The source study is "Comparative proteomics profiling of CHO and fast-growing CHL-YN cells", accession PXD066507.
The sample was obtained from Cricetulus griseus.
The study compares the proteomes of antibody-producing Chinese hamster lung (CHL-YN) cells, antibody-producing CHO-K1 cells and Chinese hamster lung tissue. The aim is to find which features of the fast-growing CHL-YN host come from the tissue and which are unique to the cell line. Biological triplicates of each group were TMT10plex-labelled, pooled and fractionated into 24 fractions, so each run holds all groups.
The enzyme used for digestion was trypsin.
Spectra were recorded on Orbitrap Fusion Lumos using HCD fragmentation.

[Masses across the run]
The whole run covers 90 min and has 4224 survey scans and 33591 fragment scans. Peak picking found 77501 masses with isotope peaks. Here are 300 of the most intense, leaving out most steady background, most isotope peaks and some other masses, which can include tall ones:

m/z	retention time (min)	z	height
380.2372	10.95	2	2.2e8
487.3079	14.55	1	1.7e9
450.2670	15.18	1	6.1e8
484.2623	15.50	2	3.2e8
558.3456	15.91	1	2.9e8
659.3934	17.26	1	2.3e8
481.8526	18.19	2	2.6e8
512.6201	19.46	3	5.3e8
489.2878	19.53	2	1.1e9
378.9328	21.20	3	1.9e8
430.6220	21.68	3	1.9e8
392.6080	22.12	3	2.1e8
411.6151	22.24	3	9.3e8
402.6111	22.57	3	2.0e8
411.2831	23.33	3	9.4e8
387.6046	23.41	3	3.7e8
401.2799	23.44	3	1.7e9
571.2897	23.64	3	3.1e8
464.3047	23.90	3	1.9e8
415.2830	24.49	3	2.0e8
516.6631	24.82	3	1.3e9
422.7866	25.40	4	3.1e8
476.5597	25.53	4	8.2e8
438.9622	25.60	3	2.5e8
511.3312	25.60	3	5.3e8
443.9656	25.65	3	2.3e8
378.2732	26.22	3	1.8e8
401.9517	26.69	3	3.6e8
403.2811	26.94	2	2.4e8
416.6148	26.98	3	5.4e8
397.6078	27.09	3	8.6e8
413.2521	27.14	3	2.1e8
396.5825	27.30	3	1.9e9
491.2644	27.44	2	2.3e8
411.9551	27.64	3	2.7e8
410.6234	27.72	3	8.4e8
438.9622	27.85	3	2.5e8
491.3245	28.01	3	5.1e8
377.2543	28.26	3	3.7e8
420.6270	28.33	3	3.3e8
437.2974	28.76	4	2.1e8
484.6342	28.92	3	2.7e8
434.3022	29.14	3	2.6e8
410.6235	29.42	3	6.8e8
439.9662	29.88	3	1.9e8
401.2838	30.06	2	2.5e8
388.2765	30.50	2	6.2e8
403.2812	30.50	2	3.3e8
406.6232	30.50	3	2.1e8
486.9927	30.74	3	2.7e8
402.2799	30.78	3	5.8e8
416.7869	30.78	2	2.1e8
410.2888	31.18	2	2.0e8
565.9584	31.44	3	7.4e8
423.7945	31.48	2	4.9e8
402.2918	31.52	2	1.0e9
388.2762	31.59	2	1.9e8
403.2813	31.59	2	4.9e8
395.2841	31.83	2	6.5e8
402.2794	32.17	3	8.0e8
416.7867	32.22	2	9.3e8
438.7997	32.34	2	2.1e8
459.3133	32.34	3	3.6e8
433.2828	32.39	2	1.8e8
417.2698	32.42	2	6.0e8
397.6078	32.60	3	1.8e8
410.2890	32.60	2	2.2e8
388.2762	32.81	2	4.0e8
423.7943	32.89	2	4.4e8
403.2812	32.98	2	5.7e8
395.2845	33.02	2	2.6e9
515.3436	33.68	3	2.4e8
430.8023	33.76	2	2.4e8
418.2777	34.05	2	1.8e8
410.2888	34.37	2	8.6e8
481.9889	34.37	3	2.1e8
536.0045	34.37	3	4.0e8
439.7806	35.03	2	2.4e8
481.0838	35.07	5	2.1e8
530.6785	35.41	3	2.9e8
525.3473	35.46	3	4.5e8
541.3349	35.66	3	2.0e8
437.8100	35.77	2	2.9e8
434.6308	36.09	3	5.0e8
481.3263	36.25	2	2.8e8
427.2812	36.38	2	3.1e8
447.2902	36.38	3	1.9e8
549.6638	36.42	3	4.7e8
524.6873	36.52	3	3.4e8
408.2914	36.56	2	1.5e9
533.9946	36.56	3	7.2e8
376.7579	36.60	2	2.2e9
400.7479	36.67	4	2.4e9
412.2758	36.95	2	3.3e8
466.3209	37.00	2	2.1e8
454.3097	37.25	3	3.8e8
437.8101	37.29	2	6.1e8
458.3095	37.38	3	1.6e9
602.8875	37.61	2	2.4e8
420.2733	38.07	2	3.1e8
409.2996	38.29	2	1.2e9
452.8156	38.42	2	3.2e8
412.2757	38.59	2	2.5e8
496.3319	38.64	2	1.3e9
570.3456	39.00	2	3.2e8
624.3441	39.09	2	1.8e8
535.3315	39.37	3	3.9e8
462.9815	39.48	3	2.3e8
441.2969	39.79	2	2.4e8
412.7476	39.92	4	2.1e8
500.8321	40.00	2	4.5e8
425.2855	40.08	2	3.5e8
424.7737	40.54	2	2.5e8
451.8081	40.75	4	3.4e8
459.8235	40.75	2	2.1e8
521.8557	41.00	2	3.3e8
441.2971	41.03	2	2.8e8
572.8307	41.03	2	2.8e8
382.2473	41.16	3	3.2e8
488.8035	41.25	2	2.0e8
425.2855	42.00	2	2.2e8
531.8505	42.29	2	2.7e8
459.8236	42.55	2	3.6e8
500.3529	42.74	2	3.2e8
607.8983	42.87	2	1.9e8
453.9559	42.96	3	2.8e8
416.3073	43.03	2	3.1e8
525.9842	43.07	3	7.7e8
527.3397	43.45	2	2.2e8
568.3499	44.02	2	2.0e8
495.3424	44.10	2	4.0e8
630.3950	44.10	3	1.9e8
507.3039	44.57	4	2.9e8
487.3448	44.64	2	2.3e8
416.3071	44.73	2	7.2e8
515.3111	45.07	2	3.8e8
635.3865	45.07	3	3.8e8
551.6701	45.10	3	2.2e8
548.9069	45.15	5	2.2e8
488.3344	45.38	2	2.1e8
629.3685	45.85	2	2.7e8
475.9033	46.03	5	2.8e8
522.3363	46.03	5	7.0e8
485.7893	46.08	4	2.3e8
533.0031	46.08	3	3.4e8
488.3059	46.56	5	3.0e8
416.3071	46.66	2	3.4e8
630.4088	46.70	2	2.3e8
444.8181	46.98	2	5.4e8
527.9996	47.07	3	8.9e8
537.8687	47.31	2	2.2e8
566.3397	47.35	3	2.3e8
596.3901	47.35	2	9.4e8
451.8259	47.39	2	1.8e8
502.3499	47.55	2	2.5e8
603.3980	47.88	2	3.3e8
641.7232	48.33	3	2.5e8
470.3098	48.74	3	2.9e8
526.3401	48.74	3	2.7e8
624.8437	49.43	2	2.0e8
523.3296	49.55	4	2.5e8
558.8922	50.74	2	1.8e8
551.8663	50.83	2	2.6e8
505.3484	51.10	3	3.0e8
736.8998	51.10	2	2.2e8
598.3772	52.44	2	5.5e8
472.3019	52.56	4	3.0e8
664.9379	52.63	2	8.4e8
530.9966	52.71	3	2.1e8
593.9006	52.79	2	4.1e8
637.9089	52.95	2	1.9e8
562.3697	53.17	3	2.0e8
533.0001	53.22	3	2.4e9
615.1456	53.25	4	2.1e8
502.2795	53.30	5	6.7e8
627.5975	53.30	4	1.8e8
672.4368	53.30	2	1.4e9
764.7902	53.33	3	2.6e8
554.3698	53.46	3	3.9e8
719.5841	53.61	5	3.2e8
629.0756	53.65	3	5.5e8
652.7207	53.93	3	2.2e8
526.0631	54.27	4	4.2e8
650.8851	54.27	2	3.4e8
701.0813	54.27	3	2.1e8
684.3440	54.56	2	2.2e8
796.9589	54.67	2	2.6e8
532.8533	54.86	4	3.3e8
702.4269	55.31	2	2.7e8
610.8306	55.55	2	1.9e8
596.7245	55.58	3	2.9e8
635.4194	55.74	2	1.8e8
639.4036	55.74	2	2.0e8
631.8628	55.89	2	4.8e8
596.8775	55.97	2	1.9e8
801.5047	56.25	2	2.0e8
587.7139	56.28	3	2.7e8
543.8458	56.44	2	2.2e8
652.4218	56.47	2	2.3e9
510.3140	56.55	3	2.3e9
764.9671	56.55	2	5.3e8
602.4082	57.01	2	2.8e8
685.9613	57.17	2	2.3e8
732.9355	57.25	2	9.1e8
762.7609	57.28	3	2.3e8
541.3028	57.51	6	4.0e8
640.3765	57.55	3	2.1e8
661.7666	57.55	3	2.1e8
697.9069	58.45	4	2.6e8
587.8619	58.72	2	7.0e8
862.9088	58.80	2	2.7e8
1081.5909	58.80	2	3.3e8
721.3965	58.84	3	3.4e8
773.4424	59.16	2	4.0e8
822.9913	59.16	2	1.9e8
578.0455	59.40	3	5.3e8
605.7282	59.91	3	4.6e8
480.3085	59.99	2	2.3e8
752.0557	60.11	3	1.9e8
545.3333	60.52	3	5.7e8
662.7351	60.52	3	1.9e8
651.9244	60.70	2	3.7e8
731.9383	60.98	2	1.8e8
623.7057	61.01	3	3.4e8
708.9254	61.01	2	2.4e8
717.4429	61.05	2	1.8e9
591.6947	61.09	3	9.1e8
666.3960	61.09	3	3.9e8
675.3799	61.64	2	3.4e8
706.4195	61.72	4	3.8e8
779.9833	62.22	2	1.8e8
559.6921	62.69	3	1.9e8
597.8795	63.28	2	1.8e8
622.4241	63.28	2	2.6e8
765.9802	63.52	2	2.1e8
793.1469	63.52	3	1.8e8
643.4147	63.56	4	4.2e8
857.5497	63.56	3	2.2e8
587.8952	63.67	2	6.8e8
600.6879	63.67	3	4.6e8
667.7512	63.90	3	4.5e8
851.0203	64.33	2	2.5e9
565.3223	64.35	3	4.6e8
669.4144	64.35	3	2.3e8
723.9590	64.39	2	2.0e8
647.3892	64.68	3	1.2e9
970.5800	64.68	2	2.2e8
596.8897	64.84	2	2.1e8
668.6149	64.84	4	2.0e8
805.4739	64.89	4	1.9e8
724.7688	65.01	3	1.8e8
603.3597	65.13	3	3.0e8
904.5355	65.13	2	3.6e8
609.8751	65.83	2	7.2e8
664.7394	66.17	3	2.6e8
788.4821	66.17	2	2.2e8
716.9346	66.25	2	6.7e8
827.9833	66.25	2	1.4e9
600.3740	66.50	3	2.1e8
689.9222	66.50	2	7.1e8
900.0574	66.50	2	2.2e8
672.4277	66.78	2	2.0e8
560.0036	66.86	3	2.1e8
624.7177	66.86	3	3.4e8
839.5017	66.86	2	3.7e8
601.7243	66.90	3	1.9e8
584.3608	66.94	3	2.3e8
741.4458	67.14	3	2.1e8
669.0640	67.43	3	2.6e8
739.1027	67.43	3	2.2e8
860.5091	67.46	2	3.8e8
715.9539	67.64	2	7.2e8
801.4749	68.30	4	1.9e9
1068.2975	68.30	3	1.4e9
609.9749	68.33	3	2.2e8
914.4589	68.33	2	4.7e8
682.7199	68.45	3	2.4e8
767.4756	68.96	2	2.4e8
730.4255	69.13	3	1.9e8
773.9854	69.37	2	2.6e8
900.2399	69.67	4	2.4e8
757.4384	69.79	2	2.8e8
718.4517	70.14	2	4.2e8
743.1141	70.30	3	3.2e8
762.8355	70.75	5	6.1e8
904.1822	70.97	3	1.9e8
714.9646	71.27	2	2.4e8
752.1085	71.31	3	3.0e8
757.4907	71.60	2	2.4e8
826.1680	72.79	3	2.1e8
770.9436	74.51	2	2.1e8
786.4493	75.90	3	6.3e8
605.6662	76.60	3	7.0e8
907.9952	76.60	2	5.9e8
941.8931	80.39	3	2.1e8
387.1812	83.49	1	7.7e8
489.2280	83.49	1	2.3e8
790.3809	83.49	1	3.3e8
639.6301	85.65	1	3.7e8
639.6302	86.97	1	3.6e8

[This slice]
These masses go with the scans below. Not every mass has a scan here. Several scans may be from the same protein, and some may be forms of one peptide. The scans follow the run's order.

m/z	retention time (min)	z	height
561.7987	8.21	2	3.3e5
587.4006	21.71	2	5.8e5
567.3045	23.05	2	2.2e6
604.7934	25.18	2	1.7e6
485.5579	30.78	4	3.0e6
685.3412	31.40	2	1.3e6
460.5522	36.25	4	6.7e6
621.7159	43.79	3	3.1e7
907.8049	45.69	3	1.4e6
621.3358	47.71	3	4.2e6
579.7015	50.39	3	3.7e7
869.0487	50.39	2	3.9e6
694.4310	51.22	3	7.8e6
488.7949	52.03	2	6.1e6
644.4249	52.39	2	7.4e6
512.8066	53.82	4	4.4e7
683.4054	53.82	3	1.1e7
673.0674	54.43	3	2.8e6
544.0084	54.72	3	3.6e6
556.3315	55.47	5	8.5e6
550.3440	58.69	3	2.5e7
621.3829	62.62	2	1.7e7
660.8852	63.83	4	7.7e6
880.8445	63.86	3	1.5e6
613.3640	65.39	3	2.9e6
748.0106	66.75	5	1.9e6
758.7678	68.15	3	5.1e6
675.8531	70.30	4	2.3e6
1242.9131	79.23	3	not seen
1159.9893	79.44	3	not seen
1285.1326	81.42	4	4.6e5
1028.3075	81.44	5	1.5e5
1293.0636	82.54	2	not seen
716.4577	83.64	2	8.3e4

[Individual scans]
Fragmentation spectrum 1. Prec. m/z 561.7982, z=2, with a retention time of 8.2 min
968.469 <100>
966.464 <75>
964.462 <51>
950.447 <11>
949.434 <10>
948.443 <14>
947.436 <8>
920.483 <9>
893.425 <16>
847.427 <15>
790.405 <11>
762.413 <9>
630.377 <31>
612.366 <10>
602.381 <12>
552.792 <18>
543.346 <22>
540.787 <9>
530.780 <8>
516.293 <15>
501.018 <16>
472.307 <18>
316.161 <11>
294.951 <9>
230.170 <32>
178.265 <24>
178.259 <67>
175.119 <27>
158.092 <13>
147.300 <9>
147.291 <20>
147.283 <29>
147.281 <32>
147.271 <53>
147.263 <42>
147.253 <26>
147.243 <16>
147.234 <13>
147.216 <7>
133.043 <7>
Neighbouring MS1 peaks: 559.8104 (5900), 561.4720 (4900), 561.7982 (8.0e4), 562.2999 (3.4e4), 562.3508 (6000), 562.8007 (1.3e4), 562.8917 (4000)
Identified fragments: {"230.170": "intact tag", "630.377": "b4", "175.119": "y1", "543.346": "b3", "552.792": "precursor-H2O 2+", "472.307": "b2", "847.427": "b6", "158.092": "y1-NH3", "602.381": "a4", "316.161": "y3-NH3", "790.405": "b5", "612.366": "b4-H2O", "762.413": "a5", "133.043": "imm C(cam)"}
Matches:
#1 K[TMT6plex]NASC[Carbamidomethyl]GTR | moderate
#2 [TMT6plex]-KNASC[Carbamidomethyl]GTR | very low
Positional isomers that this scan does not fully resolve.

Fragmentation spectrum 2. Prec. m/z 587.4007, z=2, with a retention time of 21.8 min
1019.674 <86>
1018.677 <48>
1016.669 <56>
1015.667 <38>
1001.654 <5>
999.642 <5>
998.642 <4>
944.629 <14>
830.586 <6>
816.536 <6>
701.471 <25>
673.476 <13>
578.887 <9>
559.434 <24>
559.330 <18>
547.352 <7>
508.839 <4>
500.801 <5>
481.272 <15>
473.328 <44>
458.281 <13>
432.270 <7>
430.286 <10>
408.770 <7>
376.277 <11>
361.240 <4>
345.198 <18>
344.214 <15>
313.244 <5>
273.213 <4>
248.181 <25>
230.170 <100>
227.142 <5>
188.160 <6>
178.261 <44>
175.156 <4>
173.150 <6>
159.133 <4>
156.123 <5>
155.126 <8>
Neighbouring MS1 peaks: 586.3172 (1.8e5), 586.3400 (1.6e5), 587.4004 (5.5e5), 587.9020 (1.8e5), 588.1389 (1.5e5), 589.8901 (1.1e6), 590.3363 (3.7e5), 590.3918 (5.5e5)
Identified fragments: none made
Matches: unknown

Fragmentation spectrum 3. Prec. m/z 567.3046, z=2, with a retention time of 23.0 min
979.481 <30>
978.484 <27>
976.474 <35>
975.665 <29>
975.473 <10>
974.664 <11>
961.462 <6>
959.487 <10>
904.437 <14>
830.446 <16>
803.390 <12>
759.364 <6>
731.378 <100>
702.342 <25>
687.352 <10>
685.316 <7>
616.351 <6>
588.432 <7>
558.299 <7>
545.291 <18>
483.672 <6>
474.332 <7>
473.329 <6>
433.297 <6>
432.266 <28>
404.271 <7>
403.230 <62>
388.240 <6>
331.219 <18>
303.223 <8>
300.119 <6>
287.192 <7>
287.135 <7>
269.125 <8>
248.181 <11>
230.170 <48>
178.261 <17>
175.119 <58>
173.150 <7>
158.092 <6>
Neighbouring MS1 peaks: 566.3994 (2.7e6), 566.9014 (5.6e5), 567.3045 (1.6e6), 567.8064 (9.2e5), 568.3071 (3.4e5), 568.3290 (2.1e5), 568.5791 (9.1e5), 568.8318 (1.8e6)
Identified fragments: {"731.378": "b5", "403.230": "y3", "175.119": "y1", "230.170": "intact tag", "432.266": "b2", "702.342": "y6", "331.219": "b1", "830.446": "b6", "803.390": "y7", "959.487": "b7", "303.223": "a1", "558.299": "precursor-H2O 2+", "287.135": "y2-NH3", "404.271": "a2", "685.316": "y6-NH3", "158.092": "y1-NH3", "300.119": "internal PSD", "616.351": "b4"}
Matches:
#1 [TMT6plex]-TTPSDVER | very high

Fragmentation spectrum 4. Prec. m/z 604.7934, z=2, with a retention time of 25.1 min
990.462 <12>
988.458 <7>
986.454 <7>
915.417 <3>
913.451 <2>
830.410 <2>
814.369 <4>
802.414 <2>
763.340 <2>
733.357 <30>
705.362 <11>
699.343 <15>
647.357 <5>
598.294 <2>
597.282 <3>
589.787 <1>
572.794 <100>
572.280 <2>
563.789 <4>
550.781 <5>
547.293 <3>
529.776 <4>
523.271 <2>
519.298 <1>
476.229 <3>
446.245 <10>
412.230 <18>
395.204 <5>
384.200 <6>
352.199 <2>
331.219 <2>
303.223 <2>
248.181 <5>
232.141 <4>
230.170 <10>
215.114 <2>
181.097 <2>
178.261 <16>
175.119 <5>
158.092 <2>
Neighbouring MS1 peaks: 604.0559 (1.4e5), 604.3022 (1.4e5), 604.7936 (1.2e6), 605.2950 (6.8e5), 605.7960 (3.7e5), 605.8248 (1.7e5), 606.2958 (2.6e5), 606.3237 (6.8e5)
Identified fragments: {"572.794": "precursor-CH4SO 2+", "733.357": "b5", "412.230": "y4-CH4SO", "699.343": "y7-CH4SO", "705.362": "a5", "446.245": "b2", "230.170": "intact tag", "175.119": "y1", "232.141": "y2", "814.369": "y8-CH4SO", "547.293": "b3", "476.229": "y4", "158.092": "y1-NH3", "913.451": "b7-CH4SO", "303.223": "a1", "331.219": "b1", "830.410": "b6", "215.114": "y2-NH3", "802.414": "a6", "598.294": "y6-CH4SO", "763.340": "y7", "519.298": "a3"}
Matches:
#1 [TMT6plex]-TDTGEPM[Oxidation]GR | very high

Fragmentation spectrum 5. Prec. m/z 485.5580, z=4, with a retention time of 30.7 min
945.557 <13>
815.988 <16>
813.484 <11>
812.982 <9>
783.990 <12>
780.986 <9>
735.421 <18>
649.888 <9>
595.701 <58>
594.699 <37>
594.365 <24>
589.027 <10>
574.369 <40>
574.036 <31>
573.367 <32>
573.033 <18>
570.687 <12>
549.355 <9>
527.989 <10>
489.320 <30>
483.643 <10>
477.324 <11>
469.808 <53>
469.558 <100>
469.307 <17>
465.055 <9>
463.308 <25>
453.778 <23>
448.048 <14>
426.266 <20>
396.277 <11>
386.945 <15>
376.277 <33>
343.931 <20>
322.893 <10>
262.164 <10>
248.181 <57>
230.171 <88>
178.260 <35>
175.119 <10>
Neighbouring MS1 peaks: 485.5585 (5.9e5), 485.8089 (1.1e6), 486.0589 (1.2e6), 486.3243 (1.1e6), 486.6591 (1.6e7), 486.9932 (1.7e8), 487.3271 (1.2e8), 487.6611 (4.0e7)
Identified fragments: {"230.171": "intact tag", "376.277": "y1", "489.320": "b5-NH3 2+", "463.308": "y2", "426.266": "b2-NH3", "735.421": "y6", "945.557": "y8", "262.164": "b3-NH3 2+"}
Matches:
#1 [TMT6plex]-GRPPK[TMT6plex]PLGGGTSK[TMT6plex] | high

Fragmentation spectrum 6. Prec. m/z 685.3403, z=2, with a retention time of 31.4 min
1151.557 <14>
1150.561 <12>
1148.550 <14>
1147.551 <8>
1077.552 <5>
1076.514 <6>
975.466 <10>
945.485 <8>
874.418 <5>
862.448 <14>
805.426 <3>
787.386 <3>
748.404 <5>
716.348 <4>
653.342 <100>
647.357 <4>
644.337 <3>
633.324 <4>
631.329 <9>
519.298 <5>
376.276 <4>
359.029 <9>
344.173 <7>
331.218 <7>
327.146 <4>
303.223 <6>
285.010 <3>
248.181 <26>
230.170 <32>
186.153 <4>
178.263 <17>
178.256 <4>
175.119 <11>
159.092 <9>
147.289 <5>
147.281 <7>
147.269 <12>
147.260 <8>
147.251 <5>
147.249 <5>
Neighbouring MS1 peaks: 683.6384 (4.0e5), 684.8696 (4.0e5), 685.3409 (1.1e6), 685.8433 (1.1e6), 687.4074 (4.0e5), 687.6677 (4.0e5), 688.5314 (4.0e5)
Identified fragments: {"653.342": "precursor-CH4SO 2+", "230.170": "intact tag", "862.448": "b8", "175.119": "y1", "975.466": "y10-CH4SO", "159.092": "imm W", "945.485": "b9-CH4SO", "344.173": "y2-NH3", "331.218": "b1", "303.223": "a1", "874.418": "y9-CH4SO", "519.298": "b3", "748.404": "b6", "647.357": "b5", "716.348": "y7-CH4SO", "787.386": "y8-CH4SO", "805.426": "b7"}
Matches:
#1 [TMT6plex]-TTSAGTGGM[Oxidation]WR | very high

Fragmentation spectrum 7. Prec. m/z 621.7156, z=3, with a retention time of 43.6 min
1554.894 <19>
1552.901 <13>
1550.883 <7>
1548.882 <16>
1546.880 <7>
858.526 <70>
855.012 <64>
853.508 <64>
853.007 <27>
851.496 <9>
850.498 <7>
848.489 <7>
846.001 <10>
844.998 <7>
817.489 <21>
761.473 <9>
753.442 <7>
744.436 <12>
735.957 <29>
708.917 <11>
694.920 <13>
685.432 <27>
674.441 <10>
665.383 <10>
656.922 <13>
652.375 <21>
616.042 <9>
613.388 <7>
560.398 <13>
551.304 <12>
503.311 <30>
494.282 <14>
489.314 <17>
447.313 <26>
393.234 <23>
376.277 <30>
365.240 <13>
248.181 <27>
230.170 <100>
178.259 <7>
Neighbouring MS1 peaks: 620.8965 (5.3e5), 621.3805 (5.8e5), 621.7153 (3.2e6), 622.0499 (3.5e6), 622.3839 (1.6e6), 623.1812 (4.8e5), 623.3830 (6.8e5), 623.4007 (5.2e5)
Identified fragments: {"230.170": "intact tag", "858.526": "y6", "503.311": "b5 2+", "376.277": "y1", "735.957": "y10 2+", "685.432": "y9 2+", "447.313": "y2", "393.234": "b1", "652.375": "b8 2+", "494.282": "b2", "656.922": "y8 2+", "365.240": "a1", "560.398": "y3", "744.436": "b10 2+", "551.304": "b3", "708.917": "b9 2+", "674.441": "y4", "616.042": "precursor-NH3 3+", "761.473": "y5", "753.442": "internal PK[TMT6plex]PSN", "613.388": "internal TGPK[TMT6plex]"}
Matches:
#1 [TMT6plex]-YTGPK[TMT6plex]PSNLAK[TMT6plex] | very high

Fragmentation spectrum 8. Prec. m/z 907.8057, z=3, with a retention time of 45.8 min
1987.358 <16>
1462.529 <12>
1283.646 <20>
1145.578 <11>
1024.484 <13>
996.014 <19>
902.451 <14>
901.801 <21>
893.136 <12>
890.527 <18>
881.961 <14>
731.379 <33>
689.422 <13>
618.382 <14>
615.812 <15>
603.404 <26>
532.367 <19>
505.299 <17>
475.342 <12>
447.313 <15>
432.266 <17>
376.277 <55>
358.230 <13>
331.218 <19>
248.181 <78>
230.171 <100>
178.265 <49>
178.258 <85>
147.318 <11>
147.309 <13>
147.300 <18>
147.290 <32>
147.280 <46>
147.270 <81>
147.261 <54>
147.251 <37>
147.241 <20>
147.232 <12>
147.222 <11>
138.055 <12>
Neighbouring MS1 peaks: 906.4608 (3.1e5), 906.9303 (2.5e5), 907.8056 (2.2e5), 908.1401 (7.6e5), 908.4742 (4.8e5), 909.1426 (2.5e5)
Compared with scan 3, this peptide measures about 1587.80 Da heavier. Shared peaks include scan 3's b1, b2 and b5.
Identified fragments: {"230.171": "intact tag", "376.277": "y1", "731.379": "b5", "603.404": "y4", "901.801": "precursor-H2O 3+", "331.218": "b1", "532.367": "y3", "996.014": "y17 2+", "432.266": "b2", "615.812": "b9 2+", "881.961": "y15 2+", "1024.484": "b17 2+", "475.342": "y2", "1145.578": "y20 2+"}
Matches:
#1 [TMT6plex]-TTPSDVERDGTSLNESEAAGVK[TMT6plex] | very high

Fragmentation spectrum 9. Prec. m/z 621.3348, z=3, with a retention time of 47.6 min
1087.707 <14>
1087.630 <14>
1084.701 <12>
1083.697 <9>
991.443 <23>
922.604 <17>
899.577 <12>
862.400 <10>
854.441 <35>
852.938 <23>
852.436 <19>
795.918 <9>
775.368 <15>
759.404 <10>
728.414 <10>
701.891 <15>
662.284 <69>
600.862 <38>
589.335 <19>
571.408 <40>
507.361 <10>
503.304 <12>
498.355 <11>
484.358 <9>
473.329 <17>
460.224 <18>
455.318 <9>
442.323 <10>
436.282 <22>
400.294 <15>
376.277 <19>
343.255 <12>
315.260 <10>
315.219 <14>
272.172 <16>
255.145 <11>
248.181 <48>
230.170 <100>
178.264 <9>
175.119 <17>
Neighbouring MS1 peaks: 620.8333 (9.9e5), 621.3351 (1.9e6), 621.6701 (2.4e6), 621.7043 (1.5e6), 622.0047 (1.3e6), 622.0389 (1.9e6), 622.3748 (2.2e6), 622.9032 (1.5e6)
Identified fragments: {"230.170": "intact tag", "662.284": "b4", "600.862": "y8 2+", "991.443": "b7", "436.282": "y5 2+", "460.224": "b2", "175.119": "y1", "272.172": "y2", "701.891": "y10 2+", "775.368": "b5", "1087.630": "y7", "315.219": "y3 2+", "255.145": "y2-NH3", "862.400": "b6", "759.404": "y11 2+", "795.918": "b10 2+"}
Matches:
#1 [TMT6plex]-DDSDLSELEK[TMT6plex]PR | very high

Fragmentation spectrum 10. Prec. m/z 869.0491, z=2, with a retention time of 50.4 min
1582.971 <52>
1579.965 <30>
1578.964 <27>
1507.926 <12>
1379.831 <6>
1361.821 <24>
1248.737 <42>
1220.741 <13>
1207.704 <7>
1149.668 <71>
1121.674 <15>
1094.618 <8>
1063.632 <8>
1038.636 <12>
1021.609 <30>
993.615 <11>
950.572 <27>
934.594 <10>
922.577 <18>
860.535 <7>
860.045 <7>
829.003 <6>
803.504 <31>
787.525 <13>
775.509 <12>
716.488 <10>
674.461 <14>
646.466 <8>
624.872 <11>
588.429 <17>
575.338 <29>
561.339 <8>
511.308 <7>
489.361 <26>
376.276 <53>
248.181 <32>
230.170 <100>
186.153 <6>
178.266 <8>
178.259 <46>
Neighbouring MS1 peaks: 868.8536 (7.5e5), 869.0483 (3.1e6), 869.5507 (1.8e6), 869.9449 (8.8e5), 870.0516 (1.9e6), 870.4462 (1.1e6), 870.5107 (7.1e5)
Identified fragments: {"230.170": "intact tag", "1149.668": "b6", "376.276": "y1", "1248.737": "b7", "803.504": "b3", "1021.609": "b5", "575.338": "b6 2+", "950.572": "b4", "489.361": "y2", "1361.821": "b8", "922.577": "a4", "588.429": "y3", "1121.674": "a6", "674.461": "b2", "787.525": "y5", "1220.741": "a7", "775.509": "a3", "993.615": "a5", "624.872": "b7 2+", "934.594": "y6", "716.488": "y4", "646.466": "a2", "1063.632": "y7", "511.308": "b5 2+", "860.045": "precursor-H2O 2+", "860.535": "precursor-NH3 2+"}
Matches:
#1 [TMT6plex]-SK[TMT6plex]EFAQVIK[TMT6plex] | very high

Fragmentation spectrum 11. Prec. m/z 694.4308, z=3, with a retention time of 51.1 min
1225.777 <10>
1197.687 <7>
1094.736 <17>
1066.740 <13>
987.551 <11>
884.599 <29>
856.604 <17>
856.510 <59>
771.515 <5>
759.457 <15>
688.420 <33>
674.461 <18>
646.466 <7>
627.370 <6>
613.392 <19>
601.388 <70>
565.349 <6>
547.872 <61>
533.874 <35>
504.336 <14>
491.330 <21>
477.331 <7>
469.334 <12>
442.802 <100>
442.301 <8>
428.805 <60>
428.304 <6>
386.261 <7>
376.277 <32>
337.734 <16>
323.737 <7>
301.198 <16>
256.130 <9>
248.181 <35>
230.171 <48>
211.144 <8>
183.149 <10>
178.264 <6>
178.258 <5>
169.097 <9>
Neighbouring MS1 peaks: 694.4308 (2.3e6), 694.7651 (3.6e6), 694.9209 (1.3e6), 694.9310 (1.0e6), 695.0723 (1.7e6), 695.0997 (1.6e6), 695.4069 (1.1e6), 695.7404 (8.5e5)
Identified fragments: {"442.802": "b4 2+", "601.388": "y3", "547.872": "b6 2+", "856.510": "y6", "230.171": "intact tag", "688.420": "y4", "376.277": "y1", "884.599": "b4", "491.330": "b5 2+", "613.392": "b7 2+", "674.461": "b2", "856.604": "a4", "1094.736": "b6", "337.734": "b2 2+", "301.198": "y3 2+", "759.457": "y5", "504.336": "y2", "1066.740": "a6", "987.551": "y7", "1225.777": "b7", "183.149": "internal PI-CO", "169.097": "internal PA", "256.130": "internal PAS", "211.144": "internal PI", "1197.687": "y9", "386.261": "b3 2+", "646.466": "a2", "771.515": "b3"}
Matches:
#1 [TMT6plex]-SK[TMT6plex]PIPIMPASPQK[TMT6plex] | very high

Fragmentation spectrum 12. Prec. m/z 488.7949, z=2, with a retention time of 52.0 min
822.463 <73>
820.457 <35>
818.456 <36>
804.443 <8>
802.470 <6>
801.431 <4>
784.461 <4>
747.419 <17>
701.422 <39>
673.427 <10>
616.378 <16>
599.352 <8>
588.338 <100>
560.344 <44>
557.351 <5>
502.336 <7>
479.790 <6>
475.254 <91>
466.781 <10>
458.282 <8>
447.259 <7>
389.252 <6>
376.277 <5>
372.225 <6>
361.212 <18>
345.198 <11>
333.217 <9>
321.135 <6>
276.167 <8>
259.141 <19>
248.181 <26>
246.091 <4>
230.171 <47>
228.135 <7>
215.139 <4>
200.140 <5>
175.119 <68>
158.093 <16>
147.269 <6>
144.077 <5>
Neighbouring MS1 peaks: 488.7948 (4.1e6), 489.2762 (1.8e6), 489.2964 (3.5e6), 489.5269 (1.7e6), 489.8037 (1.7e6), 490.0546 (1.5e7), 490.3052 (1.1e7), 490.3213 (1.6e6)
Identified fragments: {"588.338": "b4", "475.254": "b3", "175.119": "y1", "230.171": "intact tag", "560.344": "a4", "701.422": "b5", "259.141": "y2-NH3", "361.212": "b1", "616.378": "y6", "158.093": "y1-NH3", "673.427": "a5", "333.217": "a1", "276.167": "y2", "599.352": "y6-NH3", "228.135": "internal GGL", "447.259": "a3", "502.336": "y4", "389.252": "y3", "802.470": "b6", "372.225": "y3-NH3", "479.790": "precursor-H2O 2+", "215.139": "internal IT", "784.461": "b6-H2O"}
Matches:
#1 [TMT6plex]-MGGLITR | very high

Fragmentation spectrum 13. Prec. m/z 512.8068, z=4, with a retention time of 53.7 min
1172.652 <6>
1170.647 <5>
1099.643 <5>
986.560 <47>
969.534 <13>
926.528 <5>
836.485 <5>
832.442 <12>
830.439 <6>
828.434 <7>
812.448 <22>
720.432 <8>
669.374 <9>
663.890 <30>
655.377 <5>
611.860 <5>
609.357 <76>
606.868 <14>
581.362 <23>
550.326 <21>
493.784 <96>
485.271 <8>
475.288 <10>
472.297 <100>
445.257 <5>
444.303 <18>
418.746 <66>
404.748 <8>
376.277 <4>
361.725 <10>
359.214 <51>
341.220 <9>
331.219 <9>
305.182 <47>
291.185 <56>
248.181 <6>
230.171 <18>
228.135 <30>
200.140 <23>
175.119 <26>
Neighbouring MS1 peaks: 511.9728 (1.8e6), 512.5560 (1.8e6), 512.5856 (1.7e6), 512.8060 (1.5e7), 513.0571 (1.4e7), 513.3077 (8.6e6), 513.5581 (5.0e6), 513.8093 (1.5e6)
Identified fragments: {"472.297": "b2", "493.784": "y6 2+", "609.357": "b3", "418.746": "b5 2+", "359.214": "b1", "305.182": "b3 2+", "986.560": "y6", "228.135": "internal IN", "663.890": "y9 2+", "175.119": "y1", "581.362": "a3", "200.140": "internal IN-CO", "812.448": "internal PNK[TMT6plex]QD", "550.326": "y7 2+", "230.171": "intact tag", "444.303": "a2", "606.868": "y8 2+", "969.534": "y6-NH3", "475.288": "b6 2+", "361.725": "b4 2+", "331.219": "a1", "341.220": "internal INI", "485.271": "y6-NH3 2+", "720.432": "y10 2+", "655.377": "y9-NH3 2+", "1099.643": "y7", "836.485": "b5", "445.257": "y5 2+"}
Matches:
#1 [TMT6plex]-ELHINIIPNK[TMT6plex]QDR | low
#2 [TMT6plex]-ELHINLIPNK[TMT6plex]QDR | low
The sequence fits with Ile and with Leu.

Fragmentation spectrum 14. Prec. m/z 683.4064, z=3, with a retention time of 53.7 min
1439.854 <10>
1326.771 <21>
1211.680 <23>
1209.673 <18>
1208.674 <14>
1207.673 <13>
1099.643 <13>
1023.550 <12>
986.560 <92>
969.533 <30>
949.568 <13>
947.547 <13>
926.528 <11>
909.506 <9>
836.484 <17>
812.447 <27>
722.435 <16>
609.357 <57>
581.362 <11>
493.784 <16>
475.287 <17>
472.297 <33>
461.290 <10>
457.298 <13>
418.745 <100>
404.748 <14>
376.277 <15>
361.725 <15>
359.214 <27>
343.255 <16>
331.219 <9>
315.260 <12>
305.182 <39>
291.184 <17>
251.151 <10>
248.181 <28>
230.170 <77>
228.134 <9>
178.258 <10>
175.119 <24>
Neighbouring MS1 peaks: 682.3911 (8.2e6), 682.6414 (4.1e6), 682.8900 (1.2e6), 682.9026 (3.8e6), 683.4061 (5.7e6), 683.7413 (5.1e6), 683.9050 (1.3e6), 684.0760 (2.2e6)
Identified fragments: {"418.745": "b5 2+", "986.560": "y6", "230.170": "intact tag", "609.357": "b3", "305.182": "b3 2+", "472.297": "b2", "969.533": "y6-NH3", "812.447": "internal PNK[TMT6plex]QD", "359.214": "b1", "175.119": "y1", "1326.771": "y9", "836.484": "b5", "475.287": "b6 2+", "722.435": "b4", "493.784": "y6 2+", "361.725": "b4 2+", "949.568": "b6", "1099.643": "y7", "581.362": "a3", "1439.854": "y10", "251.151": "internal LH", "331.219": "a1", "228.134": "internal IN"}
Matches:
#1 [TMT6plex]-ELHINIIPNK[TMT6plex]QDR | low
#2 [TMT6plex]-ELHINLIPNK[TMT6plex]QDR | low
The sequence fits with Ile and with Leu.

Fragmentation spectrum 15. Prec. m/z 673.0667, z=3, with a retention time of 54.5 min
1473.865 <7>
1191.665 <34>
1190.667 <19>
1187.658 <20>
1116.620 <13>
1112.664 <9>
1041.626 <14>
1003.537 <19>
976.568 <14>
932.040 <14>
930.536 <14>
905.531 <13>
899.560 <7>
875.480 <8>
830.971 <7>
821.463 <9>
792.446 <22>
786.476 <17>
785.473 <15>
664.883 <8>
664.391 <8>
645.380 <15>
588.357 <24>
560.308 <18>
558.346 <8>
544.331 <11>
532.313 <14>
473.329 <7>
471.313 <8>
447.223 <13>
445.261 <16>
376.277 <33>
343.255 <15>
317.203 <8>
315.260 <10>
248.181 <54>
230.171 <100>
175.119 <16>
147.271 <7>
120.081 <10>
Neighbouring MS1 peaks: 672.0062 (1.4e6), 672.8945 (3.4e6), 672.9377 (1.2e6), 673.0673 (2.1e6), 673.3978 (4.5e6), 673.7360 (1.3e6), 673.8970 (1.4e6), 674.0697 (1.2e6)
Identified fragments: {"230.171": "intact tag", "376.277": "y1", "588.357": "y3", "792.446": "b5", "445.261": "b2", "645.380": "b4", "1041.626": "y7", "976.568": "b7", "905.531": "b6", "544.331": "b3", "120.081": "imm F", "821.463": "b13 2+", "1112.664": "y8", "317.203": "b1", "1473.865": "y11"}
Matches:
#1 [TMT6plex]-SQVTFLAPVTRPDK[TMT6plex] | very high

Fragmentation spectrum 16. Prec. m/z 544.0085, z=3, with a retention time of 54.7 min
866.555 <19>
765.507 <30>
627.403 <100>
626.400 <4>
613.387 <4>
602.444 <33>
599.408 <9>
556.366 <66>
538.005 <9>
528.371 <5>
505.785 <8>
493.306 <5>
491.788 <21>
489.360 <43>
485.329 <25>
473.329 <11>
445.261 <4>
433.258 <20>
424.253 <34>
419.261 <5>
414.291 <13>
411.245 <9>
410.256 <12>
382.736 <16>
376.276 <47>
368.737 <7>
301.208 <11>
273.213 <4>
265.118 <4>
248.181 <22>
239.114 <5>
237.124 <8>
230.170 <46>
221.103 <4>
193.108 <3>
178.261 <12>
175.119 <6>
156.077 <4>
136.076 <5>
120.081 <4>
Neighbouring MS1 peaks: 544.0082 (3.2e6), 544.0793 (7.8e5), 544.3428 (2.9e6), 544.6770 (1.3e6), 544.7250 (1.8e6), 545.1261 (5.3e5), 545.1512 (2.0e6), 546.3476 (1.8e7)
Identified fragments: {"627.403": "b5", "556.366": "b4", "376.276": "y1", "230.170": "intact tag", "489.360": "y2", "424.253": "b7-H2O 2+", "602.444": "y3", "765.507": "y4", "485.329": "b3", "433.258": "b7 2+", "866.555": "y5", "382.736": "b6 2+", "414.291": "b2", "301.208": "b1", "538.005": "precursor-H2O 3+", "599.408": "a5", "505.785": "b8-H2O 2+", "237.124": "internal TY-CO", "493.306": "y6-H2O 2+", "136.076": "imm Y", "239.114": "internal HT", "528.371": "a4", "273.213": "a1", "265.118": "internal TY", "221.103": "internal HT-H2O"}
Matches:
#1 [TMT6plex]-AIAAAHTYLLK[TMT6plex] | very high

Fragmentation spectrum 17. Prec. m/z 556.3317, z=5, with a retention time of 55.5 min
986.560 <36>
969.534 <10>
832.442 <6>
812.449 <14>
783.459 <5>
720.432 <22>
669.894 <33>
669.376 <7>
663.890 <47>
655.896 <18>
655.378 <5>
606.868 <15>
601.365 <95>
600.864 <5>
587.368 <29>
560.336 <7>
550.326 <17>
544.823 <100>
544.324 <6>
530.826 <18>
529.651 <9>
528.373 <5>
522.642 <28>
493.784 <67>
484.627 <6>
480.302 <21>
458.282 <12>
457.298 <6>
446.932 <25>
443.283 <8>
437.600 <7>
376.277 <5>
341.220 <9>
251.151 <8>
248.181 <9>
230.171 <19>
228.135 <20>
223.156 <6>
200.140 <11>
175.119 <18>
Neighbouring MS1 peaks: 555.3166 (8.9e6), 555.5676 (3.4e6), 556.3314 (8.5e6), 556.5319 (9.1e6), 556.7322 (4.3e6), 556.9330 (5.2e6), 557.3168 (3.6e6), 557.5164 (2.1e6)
Identified fragments: {"544.823": "b6 2+", "601.365": "b7 2+", "493.784": "y6 2+", "663.890": "y9 2+", "986.560": "y6", "669.894": "b8 2+", "522.642": "b10 3+", "446.932": "b8 3+", "720.432": "y10 2+", "480.302": "b5 2+", "228.135": "internal IN", "230.171": "intact tag", "175.119": "y1", "550.326": "y7 2+", "606.868": "y8 2+", "812.449": "internal PNK[TMT6plex]QD", "458.282": "b2", "200.140": "internal IN-CO", "969.534": "y6-NH3", "341.220": "internal INI", "251.151": "internal LH", "560.336": "b11 3+", "223.156": "internal LH-CO", "484.627": "b9 3+", "783.459": "b10 2+", "655.378": "y9-NH3 2+"}
Matches:
#1 [TMT6plex]-LDSGK[TMT6plex]ELHINIIPNK[TMT6plex]QDR | low
#2 [TMT6plex]-LDSGK[TMT6plex]ELHINLIPNK[TMT6plex]QDR | low
The sequence fits with Ile and with Leu.

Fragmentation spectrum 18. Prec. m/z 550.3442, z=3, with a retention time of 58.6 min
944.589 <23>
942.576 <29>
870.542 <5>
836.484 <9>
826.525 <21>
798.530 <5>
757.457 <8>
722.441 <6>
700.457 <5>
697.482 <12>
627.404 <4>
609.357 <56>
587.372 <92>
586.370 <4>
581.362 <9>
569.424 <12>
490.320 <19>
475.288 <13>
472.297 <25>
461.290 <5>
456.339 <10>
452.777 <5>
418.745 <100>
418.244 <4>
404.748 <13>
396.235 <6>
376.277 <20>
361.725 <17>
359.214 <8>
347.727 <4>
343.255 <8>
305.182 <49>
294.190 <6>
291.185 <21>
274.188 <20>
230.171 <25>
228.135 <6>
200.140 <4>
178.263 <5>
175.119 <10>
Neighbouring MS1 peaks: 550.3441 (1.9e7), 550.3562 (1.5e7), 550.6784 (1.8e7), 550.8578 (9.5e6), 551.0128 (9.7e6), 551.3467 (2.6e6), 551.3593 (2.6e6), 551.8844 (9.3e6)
Identified fragments: {"418.745": "b5 2+", "587.372": "y3", "609.357": "b3", "305.182": "b3 2+", "472.297": "b2", "230.171": "intact tag", "376.277": "y1", "490.320": "y2", "361.725": "b4 2+", "475.288": "b6 2+", "836.484": "b5", "581.362": "a3", "359.214": "b1", "228.135": "internal IN", "722.441": "b4", "294.190": "y3 2+", "700.457": "y4", "200.140": "internal IN-CO"}
Matches:
#1 [TMT6plex]-ELHINIIPNK[TMT6plex] | low
#2 [TMT6plex]-ELHINLIPNK[TMT6plex] | low
The sequence fits with Ile and with Leu.
Apparently also in the isolation window: [TMT6plex]-LLLQEVR/2 at m/z 550.36, with y1 175.119, y2 274.188, b2 456.339, b3 569.424, b4 697.482, y6 757.457, b5 826.525

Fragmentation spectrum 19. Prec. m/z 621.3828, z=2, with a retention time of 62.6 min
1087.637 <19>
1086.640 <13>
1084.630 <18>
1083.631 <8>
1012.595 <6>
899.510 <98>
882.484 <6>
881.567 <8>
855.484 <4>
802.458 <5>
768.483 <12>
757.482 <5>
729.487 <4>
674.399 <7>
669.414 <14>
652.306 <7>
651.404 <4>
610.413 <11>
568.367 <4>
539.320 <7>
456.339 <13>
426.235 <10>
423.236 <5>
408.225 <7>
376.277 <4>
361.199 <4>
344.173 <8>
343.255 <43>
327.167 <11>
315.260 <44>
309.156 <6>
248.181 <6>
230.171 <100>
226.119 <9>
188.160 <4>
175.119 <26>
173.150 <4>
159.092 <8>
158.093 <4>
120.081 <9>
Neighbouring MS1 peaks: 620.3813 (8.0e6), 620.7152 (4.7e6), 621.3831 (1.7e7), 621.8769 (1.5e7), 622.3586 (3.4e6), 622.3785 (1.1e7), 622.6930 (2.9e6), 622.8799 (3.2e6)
Identified fragments: {"230.171": "intact tag", "899.510": "y7", "315.260": "a1", "343.255": "b1", "175.119": "y1", "669.414": "b4", "768.483": "b5", "327.167": "internal PQT", "426.235": "internal PQTV", "226.119": "internal PQ", "881.567": "b6", "159.092": "imm W", "344.173": "y2-NH3", "674.399": "y5", "539.320": "internal PQTVL", "882.484": "y7-NH3", "309.156": "internal PQT-H2O", "802.458": "y6", "568.367": "b3", "158.093": "y1-NH3", "651.404": "b4-H2O", "361.199": "y2"}
Matches:
#1 [TMT6plex]-IPQTVLWR | very high

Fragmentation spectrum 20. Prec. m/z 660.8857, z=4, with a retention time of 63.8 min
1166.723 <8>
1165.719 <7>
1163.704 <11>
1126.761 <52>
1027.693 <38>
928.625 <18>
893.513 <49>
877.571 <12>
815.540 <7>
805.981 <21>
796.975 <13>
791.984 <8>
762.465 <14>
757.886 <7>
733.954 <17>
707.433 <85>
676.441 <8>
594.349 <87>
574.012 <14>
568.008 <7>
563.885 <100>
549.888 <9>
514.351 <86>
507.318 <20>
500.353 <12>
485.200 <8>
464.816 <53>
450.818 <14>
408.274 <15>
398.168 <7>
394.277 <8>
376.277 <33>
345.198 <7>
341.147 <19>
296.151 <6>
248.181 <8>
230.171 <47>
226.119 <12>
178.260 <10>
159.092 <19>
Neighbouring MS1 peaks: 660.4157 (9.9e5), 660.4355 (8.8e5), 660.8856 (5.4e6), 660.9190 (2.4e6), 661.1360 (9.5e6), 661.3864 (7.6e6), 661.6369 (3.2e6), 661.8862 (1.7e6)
Identified fragments: {"563.885": "b6 2+", "594.349": "y3", "514.351": "b5 2+", "707.433": "y4", "464.816": "b4 2+", "1126.761": "b6", "893.513": "y5", "230.171": "intact tag", "1027.693": "b5", "376.277": "y1", "805.981": "b11 2+", "507.318": "y2", "341.147": "internal PQD", "159.092": "imm W", "928.625": "b4", "733.954": "b9 2+", "408.274": "b3 2+", "762.465": "b10 2+", "796.975": "b11-H2O 2+", "226.119": "internal PQ", "676.441": "b8 2+", "485.200": "internal PQDGS", "398.168": "internal PQDG", "815.540": "b3", "757.886": "y11 2+", "345.198": "b1"}
Matches:
#1 [TMT6plex]-DK[TMT6plex]LLVVPQDGSHWLSMK[TMT6plex] | very high

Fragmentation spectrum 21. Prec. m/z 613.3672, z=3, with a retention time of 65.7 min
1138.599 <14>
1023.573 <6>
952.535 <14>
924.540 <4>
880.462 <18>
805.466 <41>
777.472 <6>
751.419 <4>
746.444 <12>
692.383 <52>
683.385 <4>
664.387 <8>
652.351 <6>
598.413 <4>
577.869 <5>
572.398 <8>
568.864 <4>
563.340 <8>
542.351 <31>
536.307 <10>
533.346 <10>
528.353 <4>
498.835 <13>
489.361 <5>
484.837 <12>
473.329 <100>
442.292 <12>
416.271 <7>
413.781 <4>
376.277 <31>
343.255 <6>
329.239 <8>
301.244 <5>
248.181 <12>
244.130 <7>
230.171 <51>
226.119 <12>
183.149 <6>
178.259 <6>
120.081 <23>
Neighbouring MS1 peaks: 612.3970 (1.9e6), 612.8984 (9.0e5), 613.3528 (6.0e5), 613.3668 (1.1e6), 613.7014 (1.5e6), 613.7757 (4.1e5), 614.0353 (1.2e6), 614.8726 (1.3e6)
Identified fragments: none made
Matches: no peptide assigned

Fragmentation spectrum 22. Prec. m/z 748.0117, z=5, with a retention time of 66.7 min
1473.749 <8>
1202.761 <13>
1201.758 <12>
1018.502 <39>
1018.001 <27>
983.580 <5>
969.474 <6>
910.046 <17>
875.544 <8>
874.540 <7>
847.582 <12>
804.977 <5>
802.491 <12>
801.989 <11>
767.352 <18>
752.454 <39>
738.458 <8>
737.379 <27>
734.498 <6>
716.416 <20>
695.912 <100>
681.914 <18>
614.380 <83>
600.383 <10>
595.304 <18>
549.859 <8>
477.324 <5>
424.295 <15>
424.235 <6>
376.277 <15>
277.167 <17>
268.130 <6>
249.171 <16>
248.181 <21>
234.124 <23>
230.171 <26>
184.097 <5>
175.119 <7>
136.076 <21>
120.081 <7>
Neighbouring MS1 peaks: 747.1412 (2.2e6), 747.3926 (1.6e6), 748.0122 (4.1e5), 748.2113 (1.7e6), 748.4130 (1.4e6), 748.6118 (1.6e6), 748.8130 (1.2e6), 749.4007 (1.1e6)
Identified fragments: {"695.912": "b8 2+", "614.380": "b7 2+", "752.454": "b9 2+", "1018.502": "y15 2+ isotope", "1018.001": "y15 2+", "737.379": "y10 2+", "230.171": "intact tag", "136.076": "imm Y", "595.304": "y4", "767.352": "y6", "424.295": "b3 2+", "847.582": "b3", "802.491": "b10 2+ isotope", "801.989": "b10 2+", "549.859": "b6 2+", "1473.749": "y10", "175.119": "y1", "120.081": "imm F", "969.474": "y14 2+", "734.498": "b2"}
Matches:
#1 [TMT6plex]-FK[TMT6plex]LPPGEYIVVPSTFEPHK[TMT6plex]DGDFC[Carbamidomethyl]IR | very high

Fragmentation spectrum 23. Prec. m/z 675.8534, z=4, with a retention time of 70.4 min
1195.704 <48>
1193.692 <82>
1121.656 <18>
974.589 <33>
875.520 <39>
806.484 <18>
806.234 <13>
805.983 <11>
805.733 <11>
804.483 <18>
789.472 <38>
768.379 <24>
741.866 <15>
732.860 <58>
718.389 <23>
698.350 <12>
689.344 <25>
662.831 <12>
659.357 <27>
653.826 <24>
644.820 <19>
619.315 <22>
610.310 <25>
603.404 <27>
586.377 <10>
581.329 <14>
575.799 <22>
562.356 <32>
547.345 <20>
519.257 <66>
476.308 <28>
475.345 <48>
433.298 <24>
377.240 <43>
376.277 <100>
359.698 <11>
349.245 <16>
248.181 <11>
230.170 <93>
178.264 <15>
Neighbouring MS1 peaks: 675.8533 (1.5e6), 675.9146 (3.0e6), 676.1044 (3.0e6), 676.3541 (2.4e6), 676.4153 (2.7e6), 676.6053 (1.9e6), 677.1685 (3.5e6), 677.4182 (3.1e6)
Identified fragments: none made
Matches: unassigned

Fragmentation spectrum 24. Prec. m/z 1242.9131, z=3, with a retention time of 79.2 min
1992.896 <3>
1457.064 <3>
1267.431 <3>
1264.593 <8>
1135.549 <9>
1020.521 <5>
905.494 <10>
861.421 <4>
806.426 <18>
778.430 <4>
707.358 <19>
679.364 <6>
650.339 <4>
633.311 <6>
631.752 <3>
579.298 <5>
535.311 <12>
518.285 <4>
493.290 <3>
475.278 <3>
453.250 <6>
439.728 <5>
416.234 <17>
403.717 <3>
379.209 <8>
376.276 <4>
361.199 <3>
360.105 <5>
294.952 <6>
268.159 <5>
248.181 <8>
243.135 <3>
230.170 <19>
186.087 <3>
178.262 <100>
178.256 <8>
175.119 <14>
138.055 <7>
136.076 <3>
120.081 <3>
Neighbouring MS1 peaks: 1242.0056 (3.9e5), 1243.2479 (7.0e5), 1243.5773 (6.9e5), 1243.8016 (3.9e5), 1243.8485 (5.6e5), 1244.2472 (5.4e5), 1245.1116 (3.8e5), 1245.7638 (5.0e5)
Identified fragments: {"707.358": "b4", "230.170": "intact tag", "806.426": "b5", "416.234": "b2", "175.119": "y1", "535.311": "y4", "905.494": "b6", "1135.549": "b8", "1264.593": "b9", "679.364": "a4", "633.311": "y5-NH3", "268.159": "y4 2+", "360.105": "internal DDE", "1020.521": "b7", "439.728": "y7 2+", "579.298": "b3", "778.430": "a5", "861.421": "y7-NH3", "518.285": "y4-NH3", "650.339": "y5", "120.081": "imm F", "361.199": "internal GFR", "243.135": "internal EI", "136.076": "imm Y", "186.087": "internal AN"}
Matches:
#1 [TMT6plex]-ADYQVVDDEIEANVEEIEANEEDIDDGFRR | high

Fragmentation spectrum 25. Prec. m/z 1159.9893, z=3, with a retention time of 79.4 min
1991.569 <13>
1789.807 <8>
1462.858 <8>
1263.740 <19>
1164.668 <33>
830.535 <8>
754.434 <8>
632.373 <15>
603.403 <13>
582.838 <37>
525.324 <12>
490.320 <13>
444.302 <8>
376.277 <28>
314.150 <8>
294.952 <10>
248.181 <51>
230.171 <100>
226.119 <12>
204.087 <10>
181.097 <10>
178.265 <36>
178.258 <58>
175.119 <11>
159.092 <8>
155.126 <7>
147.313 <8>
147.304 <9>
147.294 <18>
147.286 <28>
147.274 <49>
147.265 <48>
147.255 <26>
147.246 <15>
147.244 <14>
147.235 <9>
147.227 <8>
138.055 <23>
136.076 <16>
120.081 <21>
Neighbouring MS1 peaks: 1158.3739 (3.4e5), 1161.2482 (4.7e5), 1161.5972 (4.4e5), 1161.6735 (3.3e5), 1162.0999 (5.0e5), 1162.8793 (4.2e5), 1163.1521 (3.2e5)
Identified fragments: {"230.171": "intact tag", "582.838": "b6 2+", "1164.668": "b6", "376.277": "y1", "120.081": "imm F", "1263.740": "b7", "136.076": "imm Y", "632.373": "b7 2+", "603.403": "y3", "490.320": "y2", "525.324": "b5 2+", "830.535": "y5", "754.434": "b9 2+"}
Matches:
#1 [TMT6plex]-K[TMT6plex]YAIDDVPFSIPAASEVADLSNIINK[TMT6plex] | high

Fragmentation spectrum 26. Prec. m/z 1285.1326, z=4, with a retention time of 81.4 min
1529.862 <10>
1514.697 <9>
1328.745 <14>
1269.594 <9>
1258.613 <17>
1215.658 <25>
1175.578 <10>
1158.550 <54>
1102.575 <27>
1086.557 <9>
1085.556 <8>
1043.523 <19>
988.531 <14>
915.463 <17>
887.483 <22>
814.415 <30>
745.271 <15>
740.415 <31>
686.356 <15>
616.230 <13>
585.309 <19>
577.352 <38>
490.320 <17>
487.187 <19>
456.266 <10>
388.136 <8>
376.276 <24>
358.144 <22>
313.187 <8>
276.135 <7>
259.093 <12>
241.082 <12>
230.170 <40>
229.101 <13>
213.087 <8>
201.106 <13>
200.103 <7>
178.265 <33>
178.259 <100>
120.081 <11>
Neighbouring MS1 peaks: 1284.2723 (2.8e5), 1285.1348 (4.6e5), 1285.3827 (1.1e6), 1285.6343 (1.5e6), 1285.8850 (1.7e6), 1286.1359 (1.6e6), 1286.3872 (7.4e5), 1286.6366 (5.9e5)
Identified fragments: {"1158.550": "b8", "230.170": "intact tag", "577.352": "y3", "740.415": "y4", "814.415": "b5", "1102.575": "y7", "1215.658": "y8", "376.276": "y1", "358.144": "internal PME", "887.483": "y5", "1043.523": "b7", "585.309": "b3", "487.187": "internal PMEE", "490.320": "y2", "915.463": "b6", "745.271": "internal PMEEEE", "686.356": "b4", "1328.745": "y9", "988.531": "y6", "229.101": "internal PM", "201.106": "internal PM-CO", "616.230": "internal PMEEE", "241.082": "internal EE-H2O", "259.093": "internal EE", "120.081": "imm F", "456.266": "b2", "1514.697": "b11", "1086.557": "y7-NH3 isotope", "388.136": "internal EEE", "1085.556": "y7-NH3", "313.187": "internal IAQ", "200.103": "internal QA", "276.135": "internal FQ"}
Matches:
#1 [TMT6plex]-PEETQTQDQPMEEEEVETFAFQAEIAQLMSLIINTFYSNK[TMT6plex] | high

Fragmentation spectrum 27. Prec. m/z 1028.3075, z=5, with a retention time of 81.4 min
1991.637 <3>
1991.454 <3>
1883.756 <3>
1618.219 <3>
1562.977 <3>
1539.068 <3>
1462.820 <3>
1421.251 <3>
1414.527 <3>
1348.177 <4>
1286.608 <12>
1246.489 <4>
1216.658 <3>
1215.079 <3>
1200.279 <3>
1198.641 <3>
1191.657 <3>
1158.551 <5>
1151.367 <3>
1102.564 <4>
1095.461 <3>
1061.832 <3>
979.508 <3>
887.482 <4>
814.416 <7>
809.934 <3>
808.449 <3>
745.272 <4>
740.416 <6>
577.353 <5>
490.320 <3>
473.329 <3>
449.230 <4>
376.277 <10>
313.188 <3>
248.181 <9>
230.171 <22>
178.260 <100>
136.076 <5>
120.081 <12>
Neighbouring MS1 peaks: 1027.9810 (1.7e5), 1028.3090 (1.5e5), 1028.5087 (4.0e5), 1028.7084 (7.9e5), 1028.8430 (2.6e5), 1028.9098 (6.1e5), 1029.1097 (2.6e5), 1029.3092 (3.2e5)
Same neutral mass as scan 26, in a different charge state and at about the same time. Recurring here: scan 26's b5, b8, y1, y2, y3, y4 and y5.
Identified fragments: {"230.171": "intact tag", "120.081": "imm F", "1286.608": "b9", "376.277": "y1", "814.416": "b5", "740.416": "y4", "1158.551": "b8", "136.076": "imm Y", "577.353": "y3", "887.482": "y5", "745.272": "internal PMEEEE", "490.320": "y2", "1198.641": "y8-NH3", "313.188": "internal IAQ"}
Matches:
#1 [TMT6plex]-PEETQTQDQPMEEEEVETFAFQAEIAQLMSLIINTFYSNK[TMT6plex] | low

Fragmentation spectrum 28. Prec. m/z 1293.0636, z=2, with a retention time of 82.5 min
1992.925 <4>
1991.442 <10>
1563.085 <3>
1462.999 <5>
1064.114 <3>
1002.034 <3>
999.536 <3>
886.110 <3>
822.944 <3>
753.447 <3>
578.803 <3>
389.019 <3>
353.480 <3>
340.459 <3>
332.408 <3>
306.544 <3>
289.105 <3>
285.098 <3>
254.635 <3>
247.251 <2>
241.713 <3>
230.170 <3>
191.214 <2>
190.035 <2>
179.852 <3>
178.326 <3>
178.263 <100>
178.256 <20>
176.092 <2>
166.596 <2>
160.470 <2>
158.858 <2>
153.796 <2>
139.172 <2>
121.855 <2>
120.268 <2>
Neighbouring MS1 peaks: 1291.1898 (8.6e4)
Identified fragments: none made
Matches: not identified

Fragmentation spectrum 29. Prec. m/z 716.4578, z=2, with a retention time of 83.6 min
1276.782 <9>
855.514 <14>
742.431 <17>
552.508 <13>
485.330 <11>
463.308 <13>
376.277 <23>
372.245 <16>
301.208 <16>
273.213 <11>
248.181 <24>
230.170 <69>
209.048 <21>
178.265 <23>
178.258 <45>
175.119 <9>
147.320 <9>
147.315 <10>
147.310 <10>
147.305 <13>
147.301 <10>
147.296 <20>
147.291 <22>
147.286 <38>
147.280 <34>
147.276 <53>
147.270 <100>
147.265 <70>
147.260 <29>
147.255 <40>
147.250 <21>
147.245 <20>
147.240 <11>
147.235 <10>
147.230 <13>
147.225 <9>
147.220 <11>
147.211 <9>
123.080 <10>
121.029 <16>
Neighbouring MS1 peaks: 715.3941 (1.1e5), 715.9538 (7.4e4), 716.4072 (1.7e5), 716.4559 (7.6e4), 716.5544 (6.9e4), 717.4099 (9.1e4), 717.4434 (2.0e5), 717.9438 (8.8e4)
Identified fragments: {"230.170": "intact tag", "376.277": "y1", "742.431": "b5", "372.245": "b2", "301.208": "b1", "855.514": "b6", "463.308": "y2", "273.213": "a1", "485.330": "b3"}
Matches:
#1 [TMT6plex]-AALQELLSK[TMT6plex] picked at isotope +1 | moderate

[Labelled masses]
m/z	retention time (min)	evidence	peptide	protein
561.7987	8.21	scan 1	K[TMT6plex]NASC[Carbamidomethyl]GTR (site uncertain)	Sec61b
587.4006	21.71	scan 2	unassigned	-
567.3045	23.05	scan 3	[TMT6plex]-TTPSDVER	Stard13
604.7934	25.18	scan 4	[TMT6plex]-TDTGEPM[Oxidation]GR	HSP90AA1
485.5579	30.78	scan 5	[TMT6plex]-GRPPK[TMT6plex]PLGGGTSK[TMT6plex]	Pds5b
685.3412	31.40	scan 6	[TMT6plex]-TTSAGTGGM[Oxidation]WR	Sec61b
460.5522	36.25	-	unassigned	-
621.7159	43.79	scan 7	[TMT6plex]-YTGPK[TMT6plex]PSNLAK[TMT6plex]	UDP-glucuronosyltransferase (A0A8C2L8W6)
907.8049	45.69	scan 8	[TMT6plex]-TTPSDVERDGTSLNESEAAGVK[TMT6plex]	Stard13
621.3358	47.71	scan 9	[TMT6plex]-DDSDLSELEK[TMT6plex]PR	Pds5b
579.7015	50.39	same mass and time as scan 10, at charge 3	[TMT6plex]-SK[TMT6plex]EFAQVIK[TMT6plex]	Fumarate hydratase, mitochondrial (G3H6M5)
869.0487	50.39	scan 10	[TMT6plex]-SK[TMT6plex]EFAQVIK[TMT6plex]	Fumarate hydratase, mitochondrial (G3H6M5)
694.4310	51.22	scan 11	[TMT6plex]-SK[TMT6plex]PIPIMPASPQK[TMT6plex]	Dnm1l
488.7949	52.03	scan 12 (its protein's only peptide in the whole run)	[TMT6plex]-MGGLITR	Uncharacterized protein (G3H9H1) (rests on one peptide)
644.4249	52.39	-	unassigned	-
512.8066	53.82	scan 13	[TMT6plex]-ELHINIIPNK[TMT6plex]QDR (I or L uncertain)	HSP90AA1
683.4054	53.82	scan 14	[TMT6plex]-ELHINIIPNK[TMT6plex]QDR (I or L uncertain)	HSP90AA1
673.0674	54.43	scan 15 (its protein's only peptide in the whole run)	[TMT6plex]-SQVTFLAPVTRPDK[TMT6plex]	Fahd2a (rests on one peptide)
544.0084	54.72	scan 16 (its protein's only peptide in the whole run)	[TMT6plex]-AIAAAHTYLLK[TMT6plex]	Crtap (rests on one peptide)
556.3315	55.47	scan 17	[TMT6plex]-LDSGK[TMT6plex]ELHINIIPNK[TMT6plex]QDR (I or L uncertain)	HSP90AA1
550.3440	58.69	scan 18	[TMT6plex]-ELHINIIPNK[TMT6plex] (I or L uncertain)	HSP90AA1
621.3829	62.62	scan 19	[TMT6plex]-IPQTVLWR	UDP-glucuronosyltransferase (A0A8C2L8W6)
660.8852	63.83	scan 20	[TMT6plex]-DK[TMT6plex]LLVVPQDGSHWLSMK[TMT6plex]	UDP-glucuronosyltransferase (A0A8C2L8W6)
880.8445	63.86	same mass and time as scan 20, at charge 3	[TMT6plex]-DK[TMT6plex]LLVVPQDGSHWLSMK[TMT6plex]	UDP-glucuronosyltransferase (A0A8C2L8W6)
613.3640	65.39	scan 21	unassigned	-
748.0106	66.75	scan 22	[TMT6plex]-FK[TMT6plex]LPPGEYIVVPSTFEPHK[TMT6plex]DGDFC[Carbamidomethyl]IR	Capn2
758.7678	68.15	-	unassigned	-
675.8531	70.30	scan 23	unassigned	-
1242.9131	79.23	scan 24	[TMT6plex]-ADYQVVDDEIEANVEEIEANEEDIDDGFRR	Capn2
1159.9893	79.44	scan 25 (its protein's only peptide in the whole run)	[TMT6plex]-K[TMT6plex]YAIDDVPFSIPAASEVADLSNIINK[TMT6plex]	Wdr12 (rests on one peptide)
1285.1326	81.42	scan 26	[TMT6plex]-PEETQTQDQPMEEEEVETFAFQAEIAQLMSLIINTFYSNK[TMT6plex]	HSP90AA1
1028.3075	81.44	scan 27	[TMT6plex]-PEETQTQDQPMEEEEVETFAFQAEIAQLMSLIINTFYSNK[TMT6plex] (uncertain)	HSP90AA1, if the peptide is right
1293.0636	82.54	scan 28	unassigned	-
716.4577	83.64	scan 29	[TMT6plex]-AALQELLSK[TMT6plex] picked at isotope +1 (uncertain)	Rps25, if the peptide is right

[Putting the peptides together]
- Scans 1 and 6: 2 peptides of Protein transport protein Sec61 subunit beta (Sec61b, G3H7H4). These scans cover residues 35-42 and 47-57 of its 96 residues.
- Scans 3 and 8: 2 peptides of StAR-related lipid transfer protein 13 (Stard13, A0A9J7JLP2). These scans cover residues 546-567 of its 1132 residues.
- Scans 4, 13, 14, 17, 18 and 26: 5 peptides of Heat shock protein HSP 90-alpha (HSP90AA1, P46633). These scans cover residues 2-41, 70-87 and 174-182 of its 733 residues. Scan 27 may belong here too.
- Scans 5 and 9: 2 peptides of Sister chromatid cohesion protein PDS5 homolog B isoform X10 (Pds5b, A0A9J7K4A5). These scans cover residues 1218-1229 and 1305-1317 of its 1463 residues.
- Scans 7, 19 and 20: 3 peptides of UDP-glucuronosyltransferase (LOC100755423, A0A8C2L8W6). These scans cover residues 29-45 and 329-347 of its 533 residues.
- Scans 22 and 24: 2 peptides of Calpain-2 catalytic subunit (Capn2, A0A8C2N0P3). These scans cover residues 473-498 and 505-534 of its 705 residues.